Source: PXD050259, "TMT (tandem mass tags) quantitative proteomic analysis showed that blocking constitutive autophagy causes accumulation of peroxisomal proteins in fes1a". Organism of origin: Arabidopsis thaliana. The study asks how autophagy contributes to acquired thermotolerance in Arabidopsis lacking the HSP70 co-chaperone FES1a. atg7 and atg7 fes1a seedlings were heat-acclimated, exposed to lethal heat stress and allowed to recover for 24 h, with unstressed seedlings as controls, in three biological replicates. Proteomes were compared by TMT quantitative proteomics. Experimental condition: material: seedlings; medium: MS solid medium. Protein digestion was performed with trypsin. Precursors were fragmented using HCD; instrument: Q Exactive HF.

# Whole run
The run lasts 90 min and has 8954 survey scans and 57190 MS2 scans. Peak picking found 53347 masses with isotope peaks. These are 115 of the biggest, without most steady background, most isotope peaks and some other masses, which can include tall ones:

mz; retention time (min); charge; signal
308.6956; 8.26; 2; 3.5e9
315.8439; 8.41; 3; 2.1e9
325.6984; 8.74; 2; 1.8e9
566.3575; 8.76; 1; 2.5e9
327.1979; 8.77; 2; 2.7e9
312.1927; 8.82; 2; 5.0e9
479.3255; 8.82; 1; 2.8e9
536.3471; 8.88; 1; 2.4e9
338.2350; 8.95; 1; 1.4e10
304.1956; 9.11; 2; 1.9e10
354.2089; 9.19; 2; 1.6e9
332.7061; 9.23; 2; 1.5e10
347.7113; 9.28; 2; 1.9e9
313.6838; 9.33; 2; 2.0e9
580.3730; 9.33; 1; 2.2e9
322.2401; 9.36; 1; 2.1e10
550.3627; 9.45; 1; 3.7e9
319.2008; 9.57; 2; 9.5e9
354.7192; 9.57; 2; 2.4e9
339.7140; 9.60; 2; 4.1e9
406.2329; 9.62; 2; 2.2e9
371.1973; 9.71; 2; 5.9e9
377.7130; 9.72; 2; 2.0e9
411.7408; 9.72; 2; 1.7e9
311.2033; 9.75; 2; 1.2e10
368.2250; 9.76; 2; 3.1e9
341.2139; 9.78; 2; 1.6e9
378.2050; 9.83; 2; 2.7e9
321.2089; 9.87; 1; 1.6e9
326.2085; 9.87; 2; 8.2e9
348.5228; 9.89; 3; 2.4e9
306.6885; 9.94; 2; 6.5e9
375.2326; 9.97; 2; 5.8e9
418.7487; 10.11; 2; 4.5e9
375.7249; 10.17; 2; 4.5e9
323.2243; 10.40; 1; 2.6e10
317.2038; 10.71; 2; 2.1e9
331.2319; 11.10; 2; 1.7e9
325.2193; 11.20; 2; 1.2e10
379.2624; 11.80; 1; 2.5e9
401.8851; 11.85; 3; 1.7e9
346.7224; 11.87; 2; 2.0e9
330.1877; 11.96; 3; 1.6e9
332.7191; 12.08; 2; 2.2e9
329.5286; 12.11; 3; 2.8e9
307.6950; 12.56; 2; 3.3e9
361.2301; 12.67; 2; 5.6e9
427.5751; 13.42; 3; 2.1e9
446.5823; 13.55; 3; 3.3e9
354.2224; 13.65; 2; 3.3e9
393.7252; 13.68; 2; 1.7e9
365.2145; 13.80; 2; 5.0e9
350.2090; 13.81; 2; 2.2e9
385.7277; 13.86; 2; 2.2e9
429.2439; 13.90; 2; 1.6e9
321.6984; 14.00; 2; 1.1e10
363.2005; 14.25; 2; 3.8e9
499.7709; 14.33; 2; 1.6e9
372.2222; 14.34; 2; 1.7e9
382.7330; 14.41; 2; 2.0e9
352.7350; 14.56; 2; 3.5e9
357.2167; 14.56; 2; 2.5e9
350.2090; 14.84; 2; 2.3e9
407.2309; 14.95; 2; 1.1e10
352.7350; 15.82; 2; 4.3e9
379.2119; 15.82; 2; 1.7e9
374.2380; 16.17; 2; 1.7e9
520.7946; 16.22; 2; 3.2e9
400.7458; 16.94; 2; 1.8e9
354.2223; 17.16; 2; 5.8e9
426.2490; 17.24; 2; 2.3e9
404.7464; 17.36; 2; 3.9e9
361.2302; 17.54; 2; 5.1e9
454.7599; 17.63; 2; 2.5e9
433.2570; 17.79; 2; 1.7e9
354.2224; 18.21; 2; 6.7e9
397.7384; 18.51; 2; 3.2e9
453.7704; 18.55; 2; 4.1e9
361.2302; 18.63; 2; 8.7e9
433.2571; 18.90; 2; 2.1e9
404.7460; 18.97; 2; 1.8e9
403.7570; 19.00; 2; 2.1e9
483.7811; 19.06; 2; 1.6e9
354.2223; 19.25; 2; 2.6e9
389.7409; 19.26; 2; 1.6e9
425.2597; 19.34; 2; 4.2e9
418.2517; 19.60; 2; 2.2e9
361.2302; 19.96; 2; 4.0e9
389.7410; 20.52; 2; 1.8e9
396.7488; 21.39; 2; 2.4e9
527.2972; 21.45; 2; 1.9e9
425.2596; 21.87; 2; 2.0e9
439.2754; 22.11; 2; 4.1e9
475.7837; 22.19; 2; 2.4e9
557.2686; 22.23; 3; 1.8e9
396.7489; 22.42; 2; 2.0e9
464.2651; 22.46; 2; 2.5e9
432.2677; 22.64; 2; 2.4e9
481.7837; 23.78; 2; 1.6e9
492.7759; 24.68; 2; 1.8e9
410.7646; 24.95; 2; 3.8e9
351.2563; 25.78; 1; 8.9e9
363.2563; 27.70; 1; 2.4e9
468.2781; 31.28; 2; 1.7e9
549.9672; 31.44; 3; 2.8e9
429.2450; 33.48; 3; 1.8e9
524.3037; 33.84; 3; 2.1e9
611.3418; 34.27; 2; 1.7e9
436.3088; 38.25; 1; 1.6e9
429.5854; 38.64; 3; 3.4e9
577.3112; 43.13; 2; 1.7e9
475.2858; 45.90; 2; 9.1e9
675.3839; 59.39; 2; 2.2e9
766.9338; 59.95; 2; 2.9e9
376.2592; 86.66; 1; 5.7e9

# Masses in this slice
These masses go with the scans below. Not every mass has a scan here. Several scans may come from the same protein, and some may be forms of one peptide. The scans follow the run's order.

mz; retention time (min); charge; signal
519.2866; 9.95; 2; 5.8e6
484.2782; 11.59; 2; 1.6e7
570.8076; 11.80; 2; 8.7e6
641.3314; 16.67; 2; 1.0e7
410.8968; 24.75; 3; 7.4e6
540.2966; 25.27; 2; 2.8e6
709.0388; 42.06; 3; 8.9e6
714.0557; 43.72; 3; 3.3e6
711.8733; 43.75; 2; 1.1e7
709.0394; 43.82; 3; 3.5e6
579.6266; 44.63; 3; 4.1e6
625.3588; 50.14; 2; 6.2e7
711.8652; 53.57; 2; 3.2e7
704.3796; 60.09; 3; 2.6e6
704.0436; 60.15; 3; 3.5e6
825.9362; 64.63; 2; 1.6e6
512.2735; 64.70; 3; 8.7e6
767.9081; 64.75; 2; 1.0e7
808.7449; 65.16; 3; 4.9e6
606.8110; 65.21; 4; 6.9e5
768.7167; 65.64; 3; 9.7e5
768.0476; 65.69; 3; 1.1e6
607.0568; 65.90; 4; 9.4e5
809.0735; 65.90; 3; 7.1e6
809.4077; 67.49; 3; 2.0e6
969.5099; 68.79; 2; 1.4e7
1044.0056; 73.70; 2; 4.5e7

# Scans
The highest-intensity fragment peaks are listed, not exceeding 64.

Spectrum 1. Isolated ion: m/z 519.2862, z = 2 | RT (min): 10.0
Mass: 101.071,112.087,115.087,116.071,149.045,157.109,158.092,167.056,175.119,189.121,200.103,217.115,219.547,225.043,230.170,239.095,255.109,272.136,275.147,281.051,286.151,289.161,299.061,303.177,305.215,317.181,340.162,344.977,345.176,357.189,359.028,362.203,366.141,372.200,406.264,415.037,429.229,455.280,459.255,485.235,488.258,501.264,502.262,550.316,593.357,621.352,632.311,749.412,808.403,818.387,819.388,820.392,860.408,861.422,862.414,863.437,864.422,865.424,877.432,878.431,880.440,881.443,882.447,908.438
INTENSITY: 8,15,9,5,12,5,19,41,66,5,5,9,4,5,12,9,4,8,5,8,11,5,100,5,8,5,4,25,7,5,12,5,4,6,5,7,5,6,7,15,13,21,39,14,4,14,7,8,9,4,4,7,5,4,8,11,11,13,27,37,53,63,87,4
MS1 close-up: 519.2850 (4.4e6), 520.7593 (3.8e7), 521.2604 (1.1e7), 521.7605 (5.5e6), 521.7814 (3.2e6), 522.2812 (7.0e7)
Proposed sequence: (+304.21)-TSGAQNR (almost certain)
Protein: leucine--tRNA ligase (AT9943_LOCUS3502, A0A7G2E046)
Peaks accounted for:
101.071: imm(Q)
112.087: imm(R-NH3)
157.109: y1-H2O
158.092: y1-NH3
175.119: y1
272.136: y2-NH3
289.161: y2
305.215: whole tag
406.264: b1
488.258: y4
550.316: b3
593.357: a4
621.352: b4
632.311: y6
749.412: b5

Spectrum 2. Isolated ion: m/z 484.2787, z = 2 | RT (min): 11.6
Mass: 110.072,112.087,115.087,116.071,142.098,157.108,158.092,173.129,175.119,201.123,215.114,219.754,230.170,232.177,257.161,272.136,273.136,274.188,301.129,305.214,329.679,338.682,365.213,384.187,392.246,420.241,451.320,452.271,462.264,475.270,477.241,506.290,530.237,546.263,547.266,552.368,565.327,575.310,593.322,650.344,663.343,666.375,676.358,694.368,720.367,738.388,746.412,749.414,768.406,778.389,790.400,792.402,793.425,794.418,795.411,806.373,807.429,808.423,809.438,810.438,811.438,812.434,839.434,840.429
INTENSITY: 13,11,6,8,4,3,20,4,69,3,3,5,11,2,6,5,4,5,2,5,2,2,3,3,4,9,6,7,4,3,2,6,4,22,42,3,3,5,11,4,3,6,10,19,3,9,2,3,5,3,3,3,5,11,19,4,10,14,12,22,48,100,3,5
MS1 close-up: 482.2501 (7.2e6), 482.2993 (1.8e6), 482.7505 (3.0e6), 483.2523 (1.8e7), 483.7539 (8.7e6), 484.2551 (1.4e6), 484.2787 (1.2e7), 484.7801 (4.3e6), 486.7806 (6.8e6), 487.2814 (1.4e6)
Proposed sequence: (+304.21)-SGGSTVR (almost certain)
Protein: Acid beta-fructofuranosidase 4, vacuolar (BFRUCT4, Q39041)
Peaks accounted for:
112.087: imm(R-NH3)
157.108: y1-H2O
158.092: y1-NH3
175.119: y1
257.161: y2-NH3
274.188: y2
305.214: whole tag
392.246: b1
462.264: y4
475.270: p-H2O++
506.290: b3
565.327: a4
575.310: b4-H2O
593.322: b4
666.375: a5
676.358: b5-H2O
694.368: b5

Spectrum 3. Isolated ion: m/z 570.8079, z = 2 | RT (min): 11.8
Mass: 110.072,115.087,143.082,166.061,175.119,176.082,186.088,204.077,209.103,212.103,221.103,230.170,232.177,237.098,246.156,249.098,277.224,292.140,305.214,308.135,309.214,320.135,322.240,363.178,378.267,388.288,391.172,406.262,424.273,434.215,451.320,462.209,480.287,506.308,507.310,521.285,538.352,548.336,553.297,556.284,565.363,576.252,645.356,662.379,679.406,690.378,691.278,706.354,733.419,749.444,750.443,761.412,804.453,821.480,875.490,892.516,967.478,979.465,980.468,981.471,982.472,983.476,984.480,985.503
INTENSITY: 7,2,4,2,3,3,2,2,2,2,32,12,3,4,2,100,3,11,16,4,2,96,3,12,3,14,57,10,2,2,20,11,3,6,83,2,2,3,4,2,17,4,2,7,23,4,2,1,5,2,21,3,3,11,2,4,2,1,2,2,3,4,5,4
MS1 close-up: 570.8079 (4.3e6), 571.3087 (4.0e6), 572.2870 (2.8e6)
Proposed sequence: no reliable match

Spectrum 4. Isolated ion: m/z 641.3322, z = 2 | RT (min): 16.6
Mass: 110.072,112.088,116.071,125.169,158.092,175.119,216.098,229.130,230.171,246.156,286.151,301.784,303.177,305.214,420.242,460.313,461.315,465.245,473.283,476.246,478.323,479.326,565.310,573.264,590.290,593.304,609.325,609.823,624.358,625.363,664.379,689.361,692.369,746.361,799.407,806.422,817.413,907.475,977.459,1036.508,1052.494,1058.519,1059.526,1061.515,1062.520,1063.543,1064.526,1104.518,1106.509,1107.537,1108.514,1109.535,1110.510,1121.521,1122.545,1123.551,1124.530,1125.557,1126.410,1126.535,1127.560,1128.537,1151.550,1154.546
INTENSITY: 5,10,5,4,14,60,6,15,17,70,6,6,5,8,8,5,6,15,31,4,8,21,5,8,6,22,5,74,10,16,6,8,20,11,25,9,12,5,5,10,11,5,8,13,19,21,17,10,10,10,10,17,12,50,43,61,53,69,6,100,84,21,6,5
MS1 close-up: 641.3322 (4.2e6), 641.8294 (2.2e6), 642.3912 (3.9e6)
Proposed sequence: (+304.21)-C(+57.02)QVNTEAR (almost certain)
Protein: Nudix hydrolase 3 (NUDT3, Q8L831)
Peaks accounted for:
112.088: imm(R-NH3)
158.092: y1-NH3
175.119: y1
229.130: y2-NH3
246.156: y2
305.214: whole tag
465.245: b1
476.246: y4
565.310: a2
573.264: y5-NH3
590.290: y5
593.304: b2
664.379: a3
689.361: y6
692.369: b3
799.407: y7-H2O
806.422: b4
817.413: y7
907.475: b5
1036.508: b6
1107.537: b7

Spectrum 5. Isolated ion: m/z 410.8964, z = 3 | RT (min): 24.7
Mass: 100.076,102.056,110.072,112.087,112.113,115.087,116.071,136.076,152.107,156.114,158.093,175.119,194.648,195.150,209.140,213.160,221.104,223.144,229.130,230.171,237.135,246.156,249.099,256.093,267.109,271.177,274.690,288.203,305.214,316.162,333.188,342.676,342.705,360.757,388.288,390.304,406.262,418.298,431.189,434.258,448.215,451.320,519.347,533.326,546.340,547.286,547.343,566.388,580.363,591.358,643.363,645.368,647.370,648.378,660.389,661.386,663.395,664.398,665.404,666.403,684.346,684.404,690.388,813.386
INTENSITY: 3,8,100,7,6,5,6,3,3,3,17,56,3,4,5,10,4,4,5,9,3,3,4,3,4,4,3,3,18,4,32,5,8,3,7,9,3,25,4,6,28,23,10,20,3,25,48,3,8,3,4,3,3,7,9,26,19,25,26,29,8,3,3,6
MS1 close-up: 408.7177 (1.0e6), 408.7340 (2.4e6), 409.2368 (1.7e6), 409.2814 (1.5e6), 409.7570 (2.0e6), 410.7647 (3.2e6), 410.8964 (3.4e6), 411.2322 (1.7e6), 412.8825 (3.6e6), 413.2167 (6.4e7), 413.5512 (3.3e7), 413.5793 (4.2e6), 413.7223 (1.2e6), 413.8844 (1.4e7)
Proposed sequence: (+304.21)-LEHVDSAR (almost certain)
Protein: Monodehydroascorbate reductase 4, peroxisomal (MDAR4, Q9LK94)
Peaks accounted for:
102.056: imm(E)
110.072: imm(H)
112.087: imm(R-NH3)
158.093: y1-NH3
175.119: y1
209.140: HV-CO internal
229.130: y2-NH3
237.135: HV internal
246.156: y2
249.099: EH-H2O internal
267.109: EH internal
305.214: whole tag
316.162: y3-NH3
333.188: y3
342.676: y6++
342.705: b3++
390.304: a1
418.298: b1
431.189: y4-NH3
448.215: y4
519.347: a2
547.286: y5
547.343: b2
684.346: y6
684.404: b3
813.386: y7

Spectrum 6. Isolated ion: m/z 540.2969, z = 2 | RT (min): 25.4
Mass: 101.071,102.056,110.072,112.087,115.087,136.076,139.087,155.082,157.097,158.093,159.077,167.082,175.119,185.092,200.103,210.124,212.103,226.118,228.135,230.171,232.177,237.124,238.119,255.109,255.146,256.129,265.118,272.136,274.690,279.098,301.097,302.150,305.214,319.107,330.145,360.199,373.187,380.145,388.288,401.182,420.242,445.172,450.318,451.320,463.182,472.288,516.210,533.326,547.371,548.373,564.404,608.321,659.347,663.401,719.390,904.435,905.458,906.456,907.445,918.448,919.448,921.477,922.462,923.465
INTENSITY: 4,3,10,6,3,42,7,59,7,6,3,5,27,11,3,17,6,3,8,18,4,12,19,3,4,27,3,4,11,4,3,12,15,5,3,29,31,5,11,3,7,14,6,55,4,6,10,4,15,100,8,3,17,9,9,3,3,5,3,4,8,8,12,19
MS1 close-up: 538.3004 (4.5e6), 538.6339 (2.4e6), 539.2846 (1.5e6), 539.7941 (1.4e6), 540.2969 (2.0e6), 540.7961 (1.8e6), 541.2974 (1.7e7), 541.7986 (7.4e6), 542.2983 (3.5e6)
Proposed sequence: (+304.21)-DLADANR picked at isotope +1 (highly likely)
Protein: Monodehydroascorbate reductase 4, peroxisomal (MDAR4, Q9LK94)
Peaks accounted for:
112.087: imm(R-NH3)
158.093: y1-NH3
175.119: y1
238.119: y4++
272.136: y2-NH3
305.214: whole tag
360.199: y3
420.242: b1
533.326: b2
659.347: y6
719.390: b4

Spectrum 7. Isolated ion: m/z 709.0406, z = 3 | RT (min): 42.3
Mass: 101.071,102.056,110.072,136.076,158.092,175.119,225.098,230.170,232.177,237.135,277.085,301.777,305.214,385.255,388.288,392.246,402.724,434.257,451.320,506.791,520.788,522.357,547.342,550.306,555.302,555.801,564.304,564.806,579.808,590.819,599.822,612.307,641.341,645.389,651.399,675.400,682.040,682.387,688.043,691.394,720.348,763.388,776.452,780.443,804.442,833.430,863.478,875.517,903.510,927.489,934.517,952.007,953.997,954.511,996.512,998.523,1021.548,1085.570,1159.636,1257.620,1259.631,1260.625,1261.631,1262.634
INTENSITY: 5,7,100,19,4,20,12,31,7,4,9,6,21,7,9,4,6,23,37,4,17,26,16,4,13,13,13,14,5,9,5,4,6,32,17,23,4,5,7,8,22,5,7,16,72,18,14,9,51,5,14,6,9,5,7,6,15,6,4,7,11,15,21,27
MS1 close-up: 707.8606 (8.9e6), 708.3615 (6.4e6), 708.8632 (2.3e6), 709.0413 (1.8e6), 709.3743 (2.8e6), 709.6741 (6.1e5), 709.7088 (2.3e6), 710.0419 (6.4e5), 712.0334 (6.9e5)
Proposed sequence: (+304.21)-ELQEVHSAM(+15.99)EEAK(+304.21) (almost certain)
Protein: Nudix hydrolase 3 (NUDT3, Q8L831)
Peaks accounted for:
101.071: imm(Q)
102.056: imm(E)
110.072: imm(H)
225.098: HS internal
237.135: VH internal
277.085: M(+15.99)E internal
305.214: whole tag
434.257: b1
451.320: y1
520.788: b6++
522.357: y2
547.342: b2
555.302: b7-H2O++
555.801: b7-H2O++ 13C
564.304: b7++
564.806: b7++ 13C
590.819: b8-H2O++
599.822: b8++
651.399: y3
675.400: b3
776.452: a4
780.443: y4
804.442: b4
863.478: y5-CH4SO
875.517: a5
903.510: b5
934.517: y6-CH4SO
998.523: y6
1021.548: y7-CH4SO

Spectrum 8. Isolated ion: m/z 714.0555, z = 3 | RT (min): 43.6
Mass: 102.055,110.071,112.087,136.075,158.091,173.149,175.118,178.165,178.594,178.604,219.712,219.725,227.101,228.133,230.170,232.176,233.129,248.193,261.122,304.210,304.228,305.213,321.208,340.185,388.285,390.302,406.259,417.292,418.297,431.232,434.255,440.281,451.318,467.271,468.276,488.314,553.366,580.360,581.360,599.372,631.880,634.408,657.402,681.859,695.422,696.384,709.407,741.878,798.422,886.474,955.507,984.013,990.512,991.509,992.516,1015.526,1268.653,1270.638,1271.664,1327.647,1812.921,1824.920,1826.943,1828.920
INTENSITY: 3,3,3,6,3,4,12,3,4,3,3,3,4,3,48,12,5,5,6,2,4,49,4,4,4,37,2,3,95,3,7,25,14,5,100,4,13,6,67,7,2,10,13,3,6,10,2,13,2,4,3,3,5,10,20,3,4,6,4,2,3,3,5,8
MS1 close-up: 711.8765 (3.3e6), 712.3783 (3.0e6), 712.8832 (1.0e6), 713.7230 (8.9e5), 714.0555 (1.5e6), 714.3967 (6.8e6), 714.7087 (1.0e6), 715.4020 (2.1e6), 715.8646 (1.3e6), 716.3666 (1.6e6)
Proposed sequence: (+304.21)-EK(+304.21)EEENDILQQR picked at isotope +1 (highly likely)
Protein: Myosin-1 (VIII-1, Q9LHE9)
Peaks accounted for:
102.055: imm(E)
112.087: imm(R-NH3)
158.091: y1-NH3
175.118: y1
305.213: whole tag
406.259: a1
431.232: y3
434.255: b1
657.402: y5
741.878: b7++
798.422: b8++
886.474: y7

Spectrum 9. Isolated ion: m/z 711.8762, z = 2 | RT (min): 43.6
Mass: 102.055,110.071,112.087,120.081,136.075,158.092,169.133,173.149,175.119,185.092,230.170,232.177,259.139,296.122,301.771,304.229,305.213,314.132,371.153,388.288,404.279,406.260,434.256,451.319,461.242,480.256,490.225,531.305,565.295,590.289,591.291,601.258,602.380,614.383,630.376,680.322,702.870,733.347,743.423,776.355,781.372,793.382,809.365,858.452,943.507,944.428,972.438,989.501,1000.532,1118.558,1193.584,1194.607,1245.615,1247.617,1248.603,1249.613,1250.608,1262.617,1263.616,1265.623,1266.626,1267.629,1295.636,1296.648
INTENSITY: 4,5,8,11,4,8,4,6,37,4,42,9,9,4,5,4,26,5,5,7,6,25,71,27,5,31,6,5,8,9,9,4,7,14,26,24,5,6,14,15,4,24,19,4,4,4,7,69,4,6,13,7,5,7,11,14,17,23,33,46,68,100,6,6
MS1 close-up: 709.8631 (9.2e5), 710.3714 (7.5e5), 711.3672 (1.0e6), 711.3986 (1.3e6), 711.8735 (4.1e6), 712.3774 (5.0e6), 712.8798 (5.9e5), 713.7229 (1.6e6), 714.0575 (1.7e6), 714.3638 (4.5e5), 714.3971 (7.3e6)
Proposed sequence: (+304.21)-EPVPSEGFTR (more likely than not)
Protein: leucine--tRNA ligase (AT9943_LOCUS3502, A0A7G2E046), if the peptide is right
Peaks accounted for:
102.055: imm(E)
112.087: imm(R-NH3)
120.081: imm(F)
158.092: y1-NH3
175.119: y1
259.139: y2-NH3
296.122: PSE-H2O internal
305.213: whole tag
314.132: PSE internal
371.153: PSEG internal
406.260: a1
434.256: b1
480.256: y4
531.305: b2
591.291: y5-H2O
602.380: a3
630.376: b3
702.870: p-H2O++
776.355: y7-NH3
793.382: y7
943.507: b6
989.501: y9
1000.532: b7

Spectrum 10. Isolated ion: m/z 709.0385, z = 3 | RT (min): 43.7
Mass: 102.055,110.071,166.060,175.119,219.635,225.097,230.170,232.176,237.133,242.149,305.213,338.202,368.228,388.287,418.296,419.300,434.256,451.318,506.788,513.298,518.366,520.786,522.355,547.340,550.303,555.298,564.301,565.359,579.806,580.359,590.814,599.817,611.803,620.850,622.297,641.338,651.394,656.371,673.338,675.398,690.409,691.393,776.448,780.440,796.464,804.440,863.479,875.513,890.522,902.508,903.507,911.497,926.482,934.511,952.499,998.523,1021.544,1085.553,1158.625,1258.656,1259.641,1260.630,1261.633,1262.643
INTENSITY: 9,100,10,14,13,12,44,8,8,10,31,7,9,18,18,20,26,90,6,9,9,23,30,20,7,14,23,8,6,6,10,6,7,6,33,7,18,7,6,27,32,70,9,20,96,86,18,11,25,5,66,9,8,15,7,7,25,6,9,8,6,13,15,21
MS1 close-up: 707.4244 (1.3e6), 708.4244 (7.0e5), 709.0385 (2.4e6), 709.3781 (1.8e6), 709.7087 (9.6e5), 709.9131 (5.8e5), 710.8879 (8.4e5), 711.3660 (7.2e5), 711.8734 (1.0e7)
Same precursor as scan 7. Recurring here: that scan's b5, b6++, b7++, b8++, y1, y2, y3 and y4.
Proposed sequence: (+304.21)-ELQEVHSAM(+15.99)EEAK(+304.21) (almost certain)
Protein: Nudix hydrolase 3 (NUDT3, Q8L831)
Peaks accounted for:
102.055: imm(E)
110.071: imm(H)
225.097: HS internal
237.133: VH internal
242.149: LQ internal
305.213: whole tag
434.256: b1
451.318: y1
520.786: b6++
522.355: y2
547.340: b2
555.298: b7-H2O++
564.301: b7++
579.806: y8-CH4SO++
590.814: b8-H2O++
599.817: b8++
611.803: y8++
651.394: y3
673.338: b9++
675.398: b3
776.448: a4
780.440: y4
804.440: b4
863.479: y5-CH4SO
875.513: a5
903.507: b5
934.511: y6-CH4SO
1021.544: y7-CH4SO
1085.553: y7

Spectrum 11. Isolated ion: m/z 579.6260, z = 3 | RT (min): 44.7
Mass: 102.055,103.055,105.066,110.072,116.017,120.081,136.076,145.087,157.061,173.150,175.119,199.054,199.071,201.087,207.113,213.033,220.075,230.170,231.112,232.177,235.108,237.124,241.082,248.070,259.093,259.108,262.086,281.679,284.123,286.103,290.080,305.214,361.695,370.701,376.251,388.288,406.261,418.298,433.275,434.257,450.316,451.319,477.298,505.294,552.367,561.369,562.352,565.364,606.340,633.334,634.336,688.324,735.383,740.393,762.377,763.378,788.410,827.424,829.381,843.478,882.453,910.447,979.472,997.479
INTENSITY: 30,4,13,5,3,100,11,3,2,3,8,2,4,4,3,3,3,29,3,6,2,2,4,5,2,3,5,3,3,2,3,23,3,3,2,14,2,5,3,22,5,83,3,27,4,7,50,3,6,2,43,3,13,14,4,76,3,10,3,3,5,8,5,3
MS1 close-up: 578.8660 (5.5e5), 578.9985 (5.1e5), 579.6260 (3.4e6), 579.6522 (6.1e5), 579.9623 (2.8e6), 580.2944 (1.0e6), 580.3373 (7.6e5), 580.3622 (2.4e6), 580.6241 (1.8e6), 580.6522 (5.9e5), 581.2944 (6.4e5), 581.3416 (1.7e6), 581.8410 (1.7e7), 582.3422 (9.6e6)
Proposed sequence: (+304.21)-EAEEFSC(+57.02)EK(+304.21) (almost certain)
Protein: Acid beta-fructofuranosidase 4, vacuolar (BFRUCT4, Q39041)
Peaks accounted for:
102.055: imm(E)
120.081: imm(F)
201.087: AE internal
207.113: FS-CO internal
220.075: SC(+57.02)-CO internal
235.108: FS internal
241.082: EE-H2O internal
248.070: SC(+57.02) internal
259.093: EE internal
262.086: C(+57.02)E-CO internal
281.679: y2-H2O++
290.080: C(+57.02)E internal
305.214: whole tag
361.695: y3-H2O++
370.701: y3++
406.261: a1
434.257: b1
451.319: y1
477.298: a2
505.294: b2
562.352: y2-H2O
606.340: a3
634.336: b3
735.383: a4
740.393: y3
763.378: b4
827.424: y4
882.453: a5
910.447: b5
979.472: b6-H2O
997.479: b6

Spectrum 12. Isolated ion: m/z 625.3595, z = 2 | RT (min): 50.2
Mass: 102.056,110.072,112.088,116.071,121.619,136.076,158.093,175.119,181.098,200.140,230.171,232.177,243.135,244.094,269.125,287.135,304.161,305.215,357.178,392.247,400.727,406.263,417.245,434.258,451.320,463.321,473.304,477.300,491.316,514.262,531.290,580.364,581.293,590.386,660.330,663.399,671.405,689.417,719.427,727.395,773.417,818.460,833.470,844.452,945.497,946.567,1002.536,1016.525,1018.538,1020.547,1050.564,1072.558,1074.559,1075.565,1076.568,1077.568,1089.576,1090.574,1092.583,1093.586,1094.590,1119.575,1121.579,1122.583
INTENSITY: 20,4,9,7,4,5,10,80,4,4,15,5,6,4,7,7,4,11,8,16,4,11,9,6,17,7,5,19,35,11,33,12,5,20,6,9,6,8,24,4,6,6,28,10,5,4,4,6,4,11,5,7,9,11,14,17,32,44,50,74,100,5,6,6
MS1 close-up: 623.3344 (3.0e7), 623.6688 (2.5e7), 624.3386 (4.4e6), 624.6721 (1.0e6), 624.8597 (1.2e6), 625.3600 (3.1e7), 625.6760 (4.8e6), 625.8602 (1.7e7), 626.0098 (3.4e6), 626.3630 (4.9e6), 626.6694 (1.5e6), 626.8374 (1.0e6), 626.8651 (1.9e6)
Proposed sequence: (+304.21)-TALENLER (almost certain)
Protein: Nudix hydrolase 3 (NUDT3, Q8L831)
Peaks accounted for:
102.056: imm(E)
112.088: imm(R-NH3)
158.093: y1-NH3
175.119: y1
287.135: y2-NH3
304.161: y2
305.215: whole tag
357.178: LEN internal
406.263: b1
417.245: y3
477.300: b2
514.262: y4-NH3
531.290: y4
590.386: b3
660.330: y5
719.427: b4
773.417: y6
833.470: b5
844.452: y7

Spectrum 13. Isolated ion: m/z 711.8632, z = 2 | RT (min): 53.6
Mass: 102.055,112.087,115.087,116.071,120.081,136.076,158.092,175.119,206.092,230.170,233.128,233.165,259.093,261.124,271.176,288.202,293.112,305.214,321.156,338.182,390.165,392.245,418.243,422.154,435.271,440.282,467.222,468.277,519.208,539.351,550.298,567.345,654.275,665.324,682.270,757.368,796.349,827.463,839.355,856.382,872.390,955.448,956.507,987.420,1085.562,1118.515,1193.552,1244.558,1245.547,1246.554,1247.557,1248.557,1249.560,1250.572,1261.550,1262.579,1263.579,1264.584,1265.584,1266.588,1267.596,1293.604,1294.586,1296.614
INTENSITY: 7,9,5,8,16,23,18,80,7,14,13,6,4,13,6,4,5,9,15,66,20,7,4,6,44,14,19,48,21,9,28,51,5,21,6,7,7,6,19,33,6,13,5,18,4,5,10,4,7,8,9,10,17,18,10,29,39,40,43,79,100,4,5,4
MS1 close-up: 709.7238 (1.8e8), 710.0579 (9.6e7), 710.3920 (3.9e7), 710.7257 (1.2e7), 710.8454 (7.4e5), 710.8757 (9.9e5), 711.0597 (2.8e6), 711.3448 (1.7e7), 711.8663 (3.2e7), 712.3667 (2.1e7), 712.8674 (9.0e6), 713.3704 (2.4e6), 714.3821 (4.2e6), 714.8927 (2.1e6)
Proposed sequence: (+304.21)-YVPYEEYR (almost certain)
Protein: Nudix hydrolase 3 (NUDT3, Q8L831)
Peaks accounted for:
102.055: imm(E)
112.087: imm(R-NH3)
136.076: imm(Y)
158.092: y1-NH3
175.119: y1
305.214: whole tag
321.156: y2-NH3
338.182: y2
390.165: PYE internal
422.154: YEE internal
440.282: a1
467.222: y3
468.277: b1
519.208: PYEE internal
539.351: a2
567.345: b2
682.270: PYEEY internal
827.463: b4
839.355: y6-NH3
856.382: y6
955.448: y7
956.507: b5

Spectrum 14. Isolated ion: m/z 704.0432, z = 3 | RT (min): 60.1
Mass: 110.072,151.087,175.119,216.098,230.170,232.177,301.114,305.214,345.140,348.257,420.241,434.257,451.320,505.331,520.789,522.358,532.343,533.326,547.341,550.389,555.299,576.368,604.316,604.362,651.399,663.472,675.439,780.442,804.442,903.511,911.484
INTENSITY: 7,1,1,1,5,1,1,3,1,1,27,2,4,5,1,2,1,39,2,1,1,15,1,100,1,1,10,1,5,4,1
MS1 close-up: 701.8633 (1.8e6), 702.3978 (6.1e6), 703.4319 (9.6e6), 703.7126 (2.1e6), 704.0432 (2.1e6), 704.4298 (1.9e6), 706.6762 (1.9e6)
Proposed sequence: (+304.21)-ELQEVHSAMEEAK(+304.21) picked at isotope +1 (highly likely)
Protein: Nudix hydrolase 3 (NUDT3, Q8L831)
Peaks accounted for:
110.072: imm(H)
305.214: whole tag
434.257: b1
451.320: y1
505.331: y2-NH3
520.789: b6++
522.358: y2
547.341: b2
555.299: b7-H2O++
651.399: y3
780.442: y4
804.442: b4
903.511: b5
911.484: y5

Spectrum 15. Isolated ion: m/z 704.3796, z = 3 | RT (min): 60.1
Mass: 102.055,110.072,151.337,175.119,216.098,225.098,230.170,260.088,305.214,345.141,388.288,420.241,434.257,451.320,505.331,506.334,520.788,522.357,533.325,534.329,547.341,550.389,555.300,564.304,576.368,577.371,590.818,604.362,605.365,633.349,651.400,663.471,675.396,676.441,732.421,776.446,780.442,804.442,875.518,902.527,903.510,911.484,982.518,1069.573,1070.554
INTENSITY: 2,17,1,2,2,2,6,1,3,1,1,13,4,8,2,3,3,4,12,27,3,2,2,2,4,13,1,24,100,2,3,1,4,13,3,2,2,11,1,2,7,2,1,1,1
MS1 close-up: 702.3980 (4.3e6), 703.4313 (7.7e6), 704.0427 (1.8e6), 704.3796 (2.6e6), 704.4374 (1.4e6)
Proposed sequence: (+304.21)-ELQEVHSAMEEAK(+304.21) picked at isotope +2 (almost certain)
Protein: Nudix hydrolase 3 (NUDT3, Q8L831)
Peaks accounted for:
102.055: imm(E)
110.072: imm(H)
305.214: whole tag
434.257: b1
451.320: y1
505.331: y2-NH3
506.334: y2-NH3 13C
520.788: b6++
522.357: y2
547.341: b2
555.300: b7-H2O++
564.304: b7++
590.818: b8-H2O++
651.400: y3
675.396: b3
776.446: a4
780.442: y4
804.442: b4
875.518: a5
903.510: b5
911.484: y5
982.518: y6

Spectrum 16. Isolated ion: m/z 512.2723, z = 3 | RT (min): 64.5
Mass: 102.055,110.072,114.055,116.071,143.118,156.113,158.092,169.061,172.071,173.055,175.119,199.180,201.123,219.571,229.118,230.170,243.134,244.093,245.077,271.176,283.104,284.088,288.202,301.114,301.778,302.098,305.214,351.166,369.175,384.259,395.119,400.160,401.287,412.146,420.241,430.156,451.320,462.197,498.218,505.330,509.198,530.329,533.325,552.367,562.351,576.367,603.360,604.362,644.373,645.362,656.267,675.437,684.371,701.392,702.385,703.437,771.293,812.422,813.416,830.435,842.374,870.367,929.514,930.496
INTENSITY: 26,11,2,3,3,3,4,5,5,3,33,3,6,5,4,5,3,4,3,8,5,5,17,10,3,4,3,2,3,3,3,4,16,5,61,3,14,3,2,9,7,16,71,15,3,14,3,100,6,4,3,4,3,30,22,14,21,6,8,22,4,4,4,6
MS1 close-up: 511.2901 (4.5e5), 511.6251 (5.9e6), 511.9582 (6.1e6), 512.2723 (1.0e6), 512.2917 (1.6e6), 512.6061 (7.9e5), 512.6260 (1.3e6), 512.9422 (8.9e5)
Proposed sequence: (+42.01)-AEEHFDVLTK(+304.21) (highly likely)
Protein: Nudix hydrolase 3 (NUDT3, Q8L831)
Peaks accounted for:
102.055: imm(E)
110.072: imm(H)
114.055: b1
305.214: whole tag
451.320: y1
509.198: b4
552.367: y2
656.267: b5
702.385: y9-H2O++
771.293: b6
870.367: b7
Probably co-isolated: (+304.21)-DLAVEGNEIIR (3+), giving y1 175.119, y2 288.202, y3 401.287, y4 530.329, b2 533.325, b3 604.362, y5 644.373, y6 701.392, y7 830.435

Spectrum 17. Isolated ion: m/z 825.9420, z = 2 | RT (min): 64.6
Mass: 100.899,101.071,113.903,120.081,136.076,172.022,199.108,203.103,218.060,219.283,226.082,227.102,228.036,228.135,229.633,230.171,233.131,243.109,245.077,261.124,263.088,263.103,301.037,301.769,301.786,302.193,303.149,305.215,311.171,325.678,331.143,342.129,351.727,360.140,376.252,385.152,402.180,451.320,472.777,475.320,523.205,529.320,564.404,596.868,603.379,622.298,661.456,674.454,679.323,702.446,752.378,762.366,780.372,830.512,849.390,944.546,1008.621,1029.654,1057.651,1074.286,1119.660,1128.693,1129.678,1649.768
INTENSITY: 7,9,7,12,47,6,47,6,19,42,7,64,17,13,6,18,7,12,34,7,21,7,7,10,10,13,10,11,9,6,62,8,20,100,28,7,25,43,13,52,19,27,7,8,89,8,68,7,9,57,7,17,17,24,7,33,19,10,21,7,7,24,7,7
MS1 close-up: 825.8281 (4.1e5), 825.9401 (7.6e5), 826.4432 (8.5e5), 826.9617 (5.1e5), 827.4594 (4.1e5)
Proposed sequence: (+304.21)-AVQVQNLAYPED (almost certain)
Protein: Acid beta-fructofuranosidase 4, vacuolar (BFRUCT4, Q39041)
Peaks accounted for:
101.071: imm(Q)
136.076: imm(Y)
245.077: y2-H2O
263.088: y2
305.215: whole tag
342.129: y3-H2O
360.140: y3
376.252: b1
475.320: b2
523.205: y4
603.379: b3
674.454: a4
702.446: b4
830.512: b5
944.546: b6

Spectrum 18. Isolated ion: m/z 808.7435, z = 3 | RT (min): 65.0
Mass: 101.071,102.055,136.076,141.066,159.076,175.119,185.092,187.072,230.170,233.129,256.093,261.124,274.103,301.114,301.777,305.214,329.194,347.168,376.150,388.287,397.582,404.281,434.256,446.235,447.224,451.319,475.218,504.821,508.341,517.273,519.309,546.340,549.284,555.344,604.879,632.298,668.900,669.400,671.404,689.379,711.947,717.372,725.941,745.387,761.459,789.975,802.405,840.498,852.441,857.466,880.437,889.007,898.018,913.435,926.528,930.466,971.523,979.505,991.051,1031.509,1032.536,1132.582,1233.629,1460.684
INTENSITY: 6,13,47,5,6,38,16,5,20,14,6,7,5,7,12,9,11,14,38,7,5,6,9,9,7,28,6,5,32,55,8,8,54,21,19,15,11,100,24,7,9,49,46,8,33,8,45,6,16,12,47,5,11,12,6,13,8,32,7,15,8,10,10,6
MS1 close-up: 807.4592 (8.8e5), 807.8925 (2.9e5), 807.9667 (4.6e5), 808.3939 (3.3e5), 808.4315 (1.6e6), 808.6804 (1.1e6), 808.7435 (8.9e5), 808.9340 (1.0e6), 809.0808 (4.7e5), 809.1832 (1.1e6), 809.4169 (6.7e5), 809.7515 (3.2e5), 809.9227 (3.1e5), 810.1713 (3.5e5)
Proposed sequence: (+304.21)-EDPAYVPYDVNGEYGK(+304.21) (almost certain)
Protein: Nudix hydrolase 3 (NUDT3, Q8L831)
Peaks accounted for:
102.055: imm(E)
136.076: imm(Y)
301.114: NGE internal
305.214: whole tag
376.150: PYD internal
434.256: b1
451.319: y1
475.218: VPYD internal
508.341: y2
549.284: b2
671.404: y3
689.379: a4
717.372: b4
852.441: a5
857.466: y5
880.437: b5
979.505: b6

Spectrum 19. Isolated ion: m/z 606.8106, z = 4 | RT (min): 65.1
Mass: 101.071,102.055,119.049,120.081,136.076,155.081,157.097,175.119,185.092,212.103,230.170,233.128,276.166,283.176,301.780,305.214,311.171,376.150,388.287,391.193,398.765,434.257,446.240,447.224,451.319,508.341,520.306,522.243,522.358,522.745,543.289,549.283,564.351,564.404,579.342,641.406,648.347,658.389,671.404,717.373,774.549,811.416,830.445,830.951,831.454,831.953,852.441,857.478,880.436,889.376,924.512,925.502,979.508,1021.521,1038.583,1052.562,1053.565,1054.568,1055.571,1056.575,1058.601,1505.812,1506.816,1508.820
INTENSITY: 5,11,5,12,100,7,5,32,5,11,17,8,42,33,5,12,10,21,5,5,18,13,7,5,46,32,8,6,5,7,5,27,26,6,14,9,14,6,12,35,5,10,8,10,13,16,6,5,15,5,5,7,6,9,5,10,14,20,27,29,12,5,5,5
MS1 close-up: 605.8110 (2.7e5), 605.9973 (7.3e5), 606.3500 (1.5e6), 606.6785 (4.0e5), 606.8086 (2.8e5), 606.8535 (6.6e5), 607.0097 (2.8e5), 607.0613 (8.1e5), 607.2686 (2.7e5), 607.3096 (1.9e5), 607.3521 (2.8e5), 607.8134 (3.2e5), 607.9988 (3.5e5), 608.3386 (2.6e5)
Same neutral mass as scan 18, at another charge and at about the same time. The peaks in common include scan 18's b1, b2, b4, b5, b6, y1, y2 and y3.
Proposed sequence: (+304.21)-EDPAYVPYDVNGEYGK(+304.21) (almost certain)
Protein: Nudix hydrolase 3 (NUDT3, Q8L831)
Peaks accounted for:
102.055: imm(E)
136.076: imm(Y)
305.214: whole tag
376.150: PYD internal
434.257: b1
451.319: y1
508.341: y2
549.283: b2
671.404: y3
717.373: b4
852.441: a5
880.436: b5
979.508: b6
1052.562: y7-H2O

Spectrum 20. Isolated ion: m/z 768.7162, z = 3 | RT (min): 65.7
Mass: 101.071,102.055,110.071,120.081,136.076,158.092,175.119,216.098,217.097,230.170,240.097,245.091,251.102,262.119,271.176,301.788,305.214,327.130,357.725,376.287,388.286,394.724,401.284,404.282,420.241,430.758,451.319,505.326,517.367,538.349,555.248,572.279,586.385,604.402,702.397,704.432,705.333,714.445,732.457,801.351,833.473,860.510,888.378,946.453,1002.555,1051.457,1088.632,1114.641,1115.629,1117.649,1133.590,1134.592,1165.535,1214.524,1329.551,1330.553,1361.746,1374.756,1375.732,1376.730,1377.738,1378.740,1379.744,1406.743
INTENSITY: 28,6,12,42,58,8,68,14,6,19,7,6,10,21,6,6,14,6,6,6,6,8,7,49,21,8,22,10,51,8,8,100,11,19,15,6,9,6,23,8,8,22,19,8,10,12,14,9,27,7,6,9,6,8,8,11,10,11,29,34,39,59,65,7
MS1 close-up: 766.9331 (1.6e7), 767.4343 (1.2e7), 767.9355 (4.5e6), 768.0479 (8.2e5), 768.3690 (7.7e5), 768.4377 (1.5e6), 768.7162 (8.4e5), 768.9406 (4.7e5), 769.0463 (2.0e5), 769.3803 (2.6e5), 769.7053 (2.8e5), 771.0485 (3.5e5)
Proposed sequence: (+304.21)-VLSQQIDYYSNDPNADR picked at isotope +2 (almost certain)
Protein: Vesicle-associated membrane protein 711 (VAMP711, O49377)
Peaks accounted for:
101.071: imm(Q)
136.076: imm(Y)
158.092: y1-NH3
175.119: y1
216.098: SQ internal
251.102: YS internal
305.214: whole tag
327.130: NDP internal
376.287: a1
404.282: b1
517.367: b2
555.248: y5-NH3
572.279: y5
586.385: b3-H2O
604.402: b3
714.445: b4-H2O
732.457: b4
801.351: y7
860.510: b5
888.378: y8
1051.457: y9
1088.632: b7
1214.524: y10
1329.551: y11
1330.553: y11 13C

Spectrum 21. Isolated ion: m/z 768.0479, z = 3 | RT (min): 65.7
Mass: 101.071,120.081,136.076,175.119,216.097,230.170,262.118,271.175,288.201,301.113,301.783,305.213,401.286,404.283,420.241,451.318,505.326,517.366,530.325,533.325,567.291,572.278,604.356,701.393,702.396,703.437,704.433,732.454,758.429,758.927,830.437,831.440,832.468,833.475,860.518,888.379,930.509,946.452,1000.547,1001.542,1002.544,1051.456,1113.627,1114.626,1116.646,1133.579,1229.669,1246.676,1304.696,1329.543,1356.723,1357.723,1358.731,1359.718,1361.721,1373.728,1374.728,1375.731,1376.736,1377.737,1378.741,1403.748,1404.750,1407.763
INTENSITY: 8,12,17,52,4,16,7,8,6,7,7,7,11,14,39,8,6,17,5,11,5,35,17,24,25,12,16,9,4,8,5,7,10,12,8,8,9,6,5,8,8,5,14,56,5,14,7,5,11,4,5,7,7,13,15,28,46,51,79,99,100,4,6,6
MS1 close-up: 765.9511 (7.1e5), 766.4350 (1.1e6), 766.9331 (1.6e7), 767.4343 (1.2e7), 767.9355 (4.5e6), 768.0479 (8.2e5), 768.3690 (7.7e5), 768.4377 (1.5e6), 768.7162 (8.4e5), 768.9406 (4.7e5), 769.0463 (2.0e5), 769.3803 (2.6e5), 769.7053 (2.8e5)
Proposed sequence: (+304.21)-VLSQQIDYYSNDPNADR (almost certain)
Protein: Vesicle-associated membrane protein 711 (VAMP711, O49377)
Peaks accounted for:
101.071: imm(Q)
136.076: imm(Y)
175.119: y1
305.213: whole tag
404.283: b1
517.366: b2
572.278: y5
732.454: b4
860.518: b5
888.379: y8
1051.456: y9
1329.543: y11
Probably co-isolated: (+304.21)-DLAVEGNEIIR (2+), giving y2 288.201, y3 401.286, b2 533.325, y6 701.393, y7 830.437, b5 832.468, y9 1000.547, y10 1113.627

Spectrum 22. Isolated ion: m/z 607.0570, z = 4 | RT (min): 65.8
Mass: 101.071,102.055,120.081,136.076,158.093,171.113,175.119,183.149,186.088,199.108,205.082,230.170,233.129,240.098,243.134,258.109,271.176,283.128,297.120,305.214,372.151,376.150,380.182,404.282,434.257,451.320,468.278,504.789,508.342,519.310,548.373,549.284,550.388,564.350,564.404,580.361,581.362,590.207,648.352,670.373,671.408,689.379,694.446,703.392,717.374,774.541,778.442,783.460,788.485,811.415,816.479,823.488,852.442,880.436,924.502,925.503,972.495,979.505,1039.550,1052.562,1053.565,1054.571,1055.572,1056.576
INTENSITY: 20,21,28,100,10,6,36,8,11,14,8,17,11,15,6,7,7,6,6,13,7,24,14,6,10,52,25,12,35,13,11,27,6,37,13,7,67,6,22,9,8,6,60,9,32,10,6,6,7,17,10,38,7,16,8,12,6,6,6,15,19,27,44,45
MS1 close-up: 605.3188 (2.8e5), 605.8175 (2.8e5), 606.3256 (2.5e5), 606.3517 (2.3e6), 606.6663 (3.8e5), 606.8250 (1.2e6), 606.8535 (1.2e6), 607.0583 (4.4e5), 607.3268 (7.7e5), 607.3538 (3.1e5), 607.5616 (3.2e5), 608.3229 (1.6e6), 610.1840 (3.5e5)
Against scan 19, this peptide measures about 0.99 Da heavier. The peaks in common include scan 19's b1, b2, b4, b5, b6, y1, y2 and y3.
Proposed sequence: (+304.21)-EDPAYVPYDVN(+0.98)GEYGK(+304.21) (highly likely)
Protein: Nudix hydrolase 3 (NUDT3, Q8L831)
Peaks accounted for:
102.055: imm(E)
136.076: imm(Y)
305.214: whole tag
376.150: PYD internal
434.257: b1
451.320: y1
508.342: y2
549.284: b2
671.408: y3
689.379: a4
717.374: b4
852.442: a5
880.436: b5
972.495: y6
979.505: b6

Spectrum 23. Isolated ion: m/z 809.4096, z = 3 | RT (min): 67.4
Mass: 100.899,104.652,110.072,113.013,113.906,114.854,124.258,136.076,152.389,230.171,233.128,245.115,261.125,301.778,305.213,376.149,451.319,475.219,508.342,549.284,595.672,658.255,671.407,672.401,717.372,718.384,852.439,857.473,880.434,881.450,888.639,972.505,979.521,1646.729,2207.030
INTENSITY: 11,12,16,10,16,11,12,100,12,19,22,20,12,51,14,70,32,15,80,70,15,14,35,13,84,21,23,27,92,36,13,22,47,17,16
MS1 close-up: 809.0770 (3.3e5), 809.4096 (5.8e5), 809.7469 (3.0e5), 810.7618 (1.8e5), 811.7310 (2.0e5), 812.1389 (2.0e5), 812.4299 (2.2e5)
Proposed sequence: (+304.21)-EDPAYVPYDVN(+0.98)GEYGK(+304.21) picked at isotope +1 (highly likely)
Protein: Nudix hydrolase 3 (NUDT3, Q8L831)
Peaks accounted for:
136.076: imm(Y)
233.128: PY-CO internal
261.125: PY internal
305.213: whole tag
376.149: PYD internal
451.319: y1
475.219: VPYD internal
508.342: y2
549.284: b2
671.407: y3
717.372: b4
852.439: a5
857.473: y5
880.434: b5
881.450: y13-H2O++
972.505: y6
979.521: b6

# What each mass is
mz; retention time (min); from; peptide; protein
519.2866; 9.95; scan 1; (+304.21)-TSGAQNR; leucine--tRNA ligase (A0A7G2E046)
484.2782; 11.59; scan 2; (+304.21)-SGGSTVR; BFRUCT4
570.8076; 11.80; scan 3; unknown; -
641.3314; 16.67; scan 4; (+304.21)-C(+57.02)QVNTEAR; NUDT3
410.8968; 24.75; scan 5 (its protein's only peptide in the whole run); (+304.21)-LEHVDSAR; MDAR4 (rests on one peptide)
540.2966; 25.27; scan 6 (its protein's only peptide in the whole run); (+304.21)-DLADANR picked at isotope +1; MDAR4 (rests on one peptide)
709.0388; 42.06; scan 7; (+304.21)-ELQEVHSAM(+15.99)EEAK(+304.21); NUDT3
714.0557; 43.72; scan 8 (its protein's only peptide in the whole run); (+304.21)-EK(+304.21)EEENDILQQR picked at isotope +1; VIII-1 (rests on one peptide)
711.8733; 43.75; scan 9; (+304.21)-EPVPSEGFTR (uncertain); leucine--tRNA ligase (A0A7G2E046), if the peptide is right
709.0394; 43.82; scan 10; (+304.21)-ELQEVHSAM(+15.99)EEAK(+304.21); NUDT3
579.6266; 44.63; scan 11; (+304.21)-EAEEFSC(+57.02)EK(+304.21); BFRUCT4
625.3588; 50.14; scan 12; (+304.21)-TALENLER; NUDT3
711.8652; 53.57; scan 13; (+304.21)-YVPYEEYR; NUDT3
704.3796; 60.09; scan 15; (+304.21)-ELQEVHSAMEEAK(+304.21) picked at isotope +2; NUDT3
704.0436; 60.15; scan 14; (+304.21)-ELQEVHSAMEEAK(+304.21) picked at isotope +1; NUDT3
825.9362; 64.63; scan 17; (+304.21)-AVQVQNLAYPED; BFRUCT4
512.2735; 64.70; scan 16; (+42.01)-AEEHFDVLTK(+304.21); NUDT3
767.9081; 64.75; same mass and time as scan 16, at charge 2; (+42.01)-AEEHFDVLTK(+304.21); NUDT3
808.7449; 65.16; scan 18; (+304.21)-EDPAYVPYDVNGEYGK(+304.21); NUDT3
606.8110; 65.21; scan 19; (+304.21)-EDPAYVPYDVNGEYGK(+304.21); NUDT3
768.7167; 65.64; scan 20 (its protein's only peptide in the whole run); (+304.21)-VLSQQIDYYSNDPNADR picked at isotope +2; VAMP711 (rests on one peptide)
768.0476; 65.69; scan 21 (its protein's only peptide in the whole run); (+304.21)-VLSQQIDYYSNDPNADR; VAMP711 (rests on one peptide)
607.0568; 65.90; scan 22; (+304.21)-EDPAYVPYDVN(+0.98)GEYGK(+304.21); NUDT3
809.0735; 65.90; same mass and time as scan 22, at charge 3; (+304.21)-EDPAYVPYDVN(+0.98)GEYGK(+304.21); NUDT3
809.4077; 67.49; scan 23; (+304.21)-EDPAYVPYDVN(+0.98)GEYGK(+304.21) picked at isotope +1; NUDT3
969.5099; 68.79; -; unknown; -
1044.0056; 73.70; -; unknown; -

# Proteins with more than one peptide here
- Scans 2, 11 and 17: 3 peptides of Acid beta-fructofuranosidase 4, vacuolar (BFRUCT4, Q39041). These scans cover residues 217-228 and 504-519 of its 664 residues.
- Scans 4, 7, 10, 12, 13, 14, 15, 16, 18, 19, 22 and 23: 6 peptides of Nudix hydrolase 3 (NUDT3, Q8L831). These scans cover residues 2-11, 149-156, 162-177, 186-193, 617-629 and 746-753 of its 772 residues.
- Scans 5 and 6: 2 peptides of Monodehydroascorbate reductase 4, peroxisomal (MDAR4, Q9LK94). These scans cover residues 146-152 and 311-318 of its 488 residues.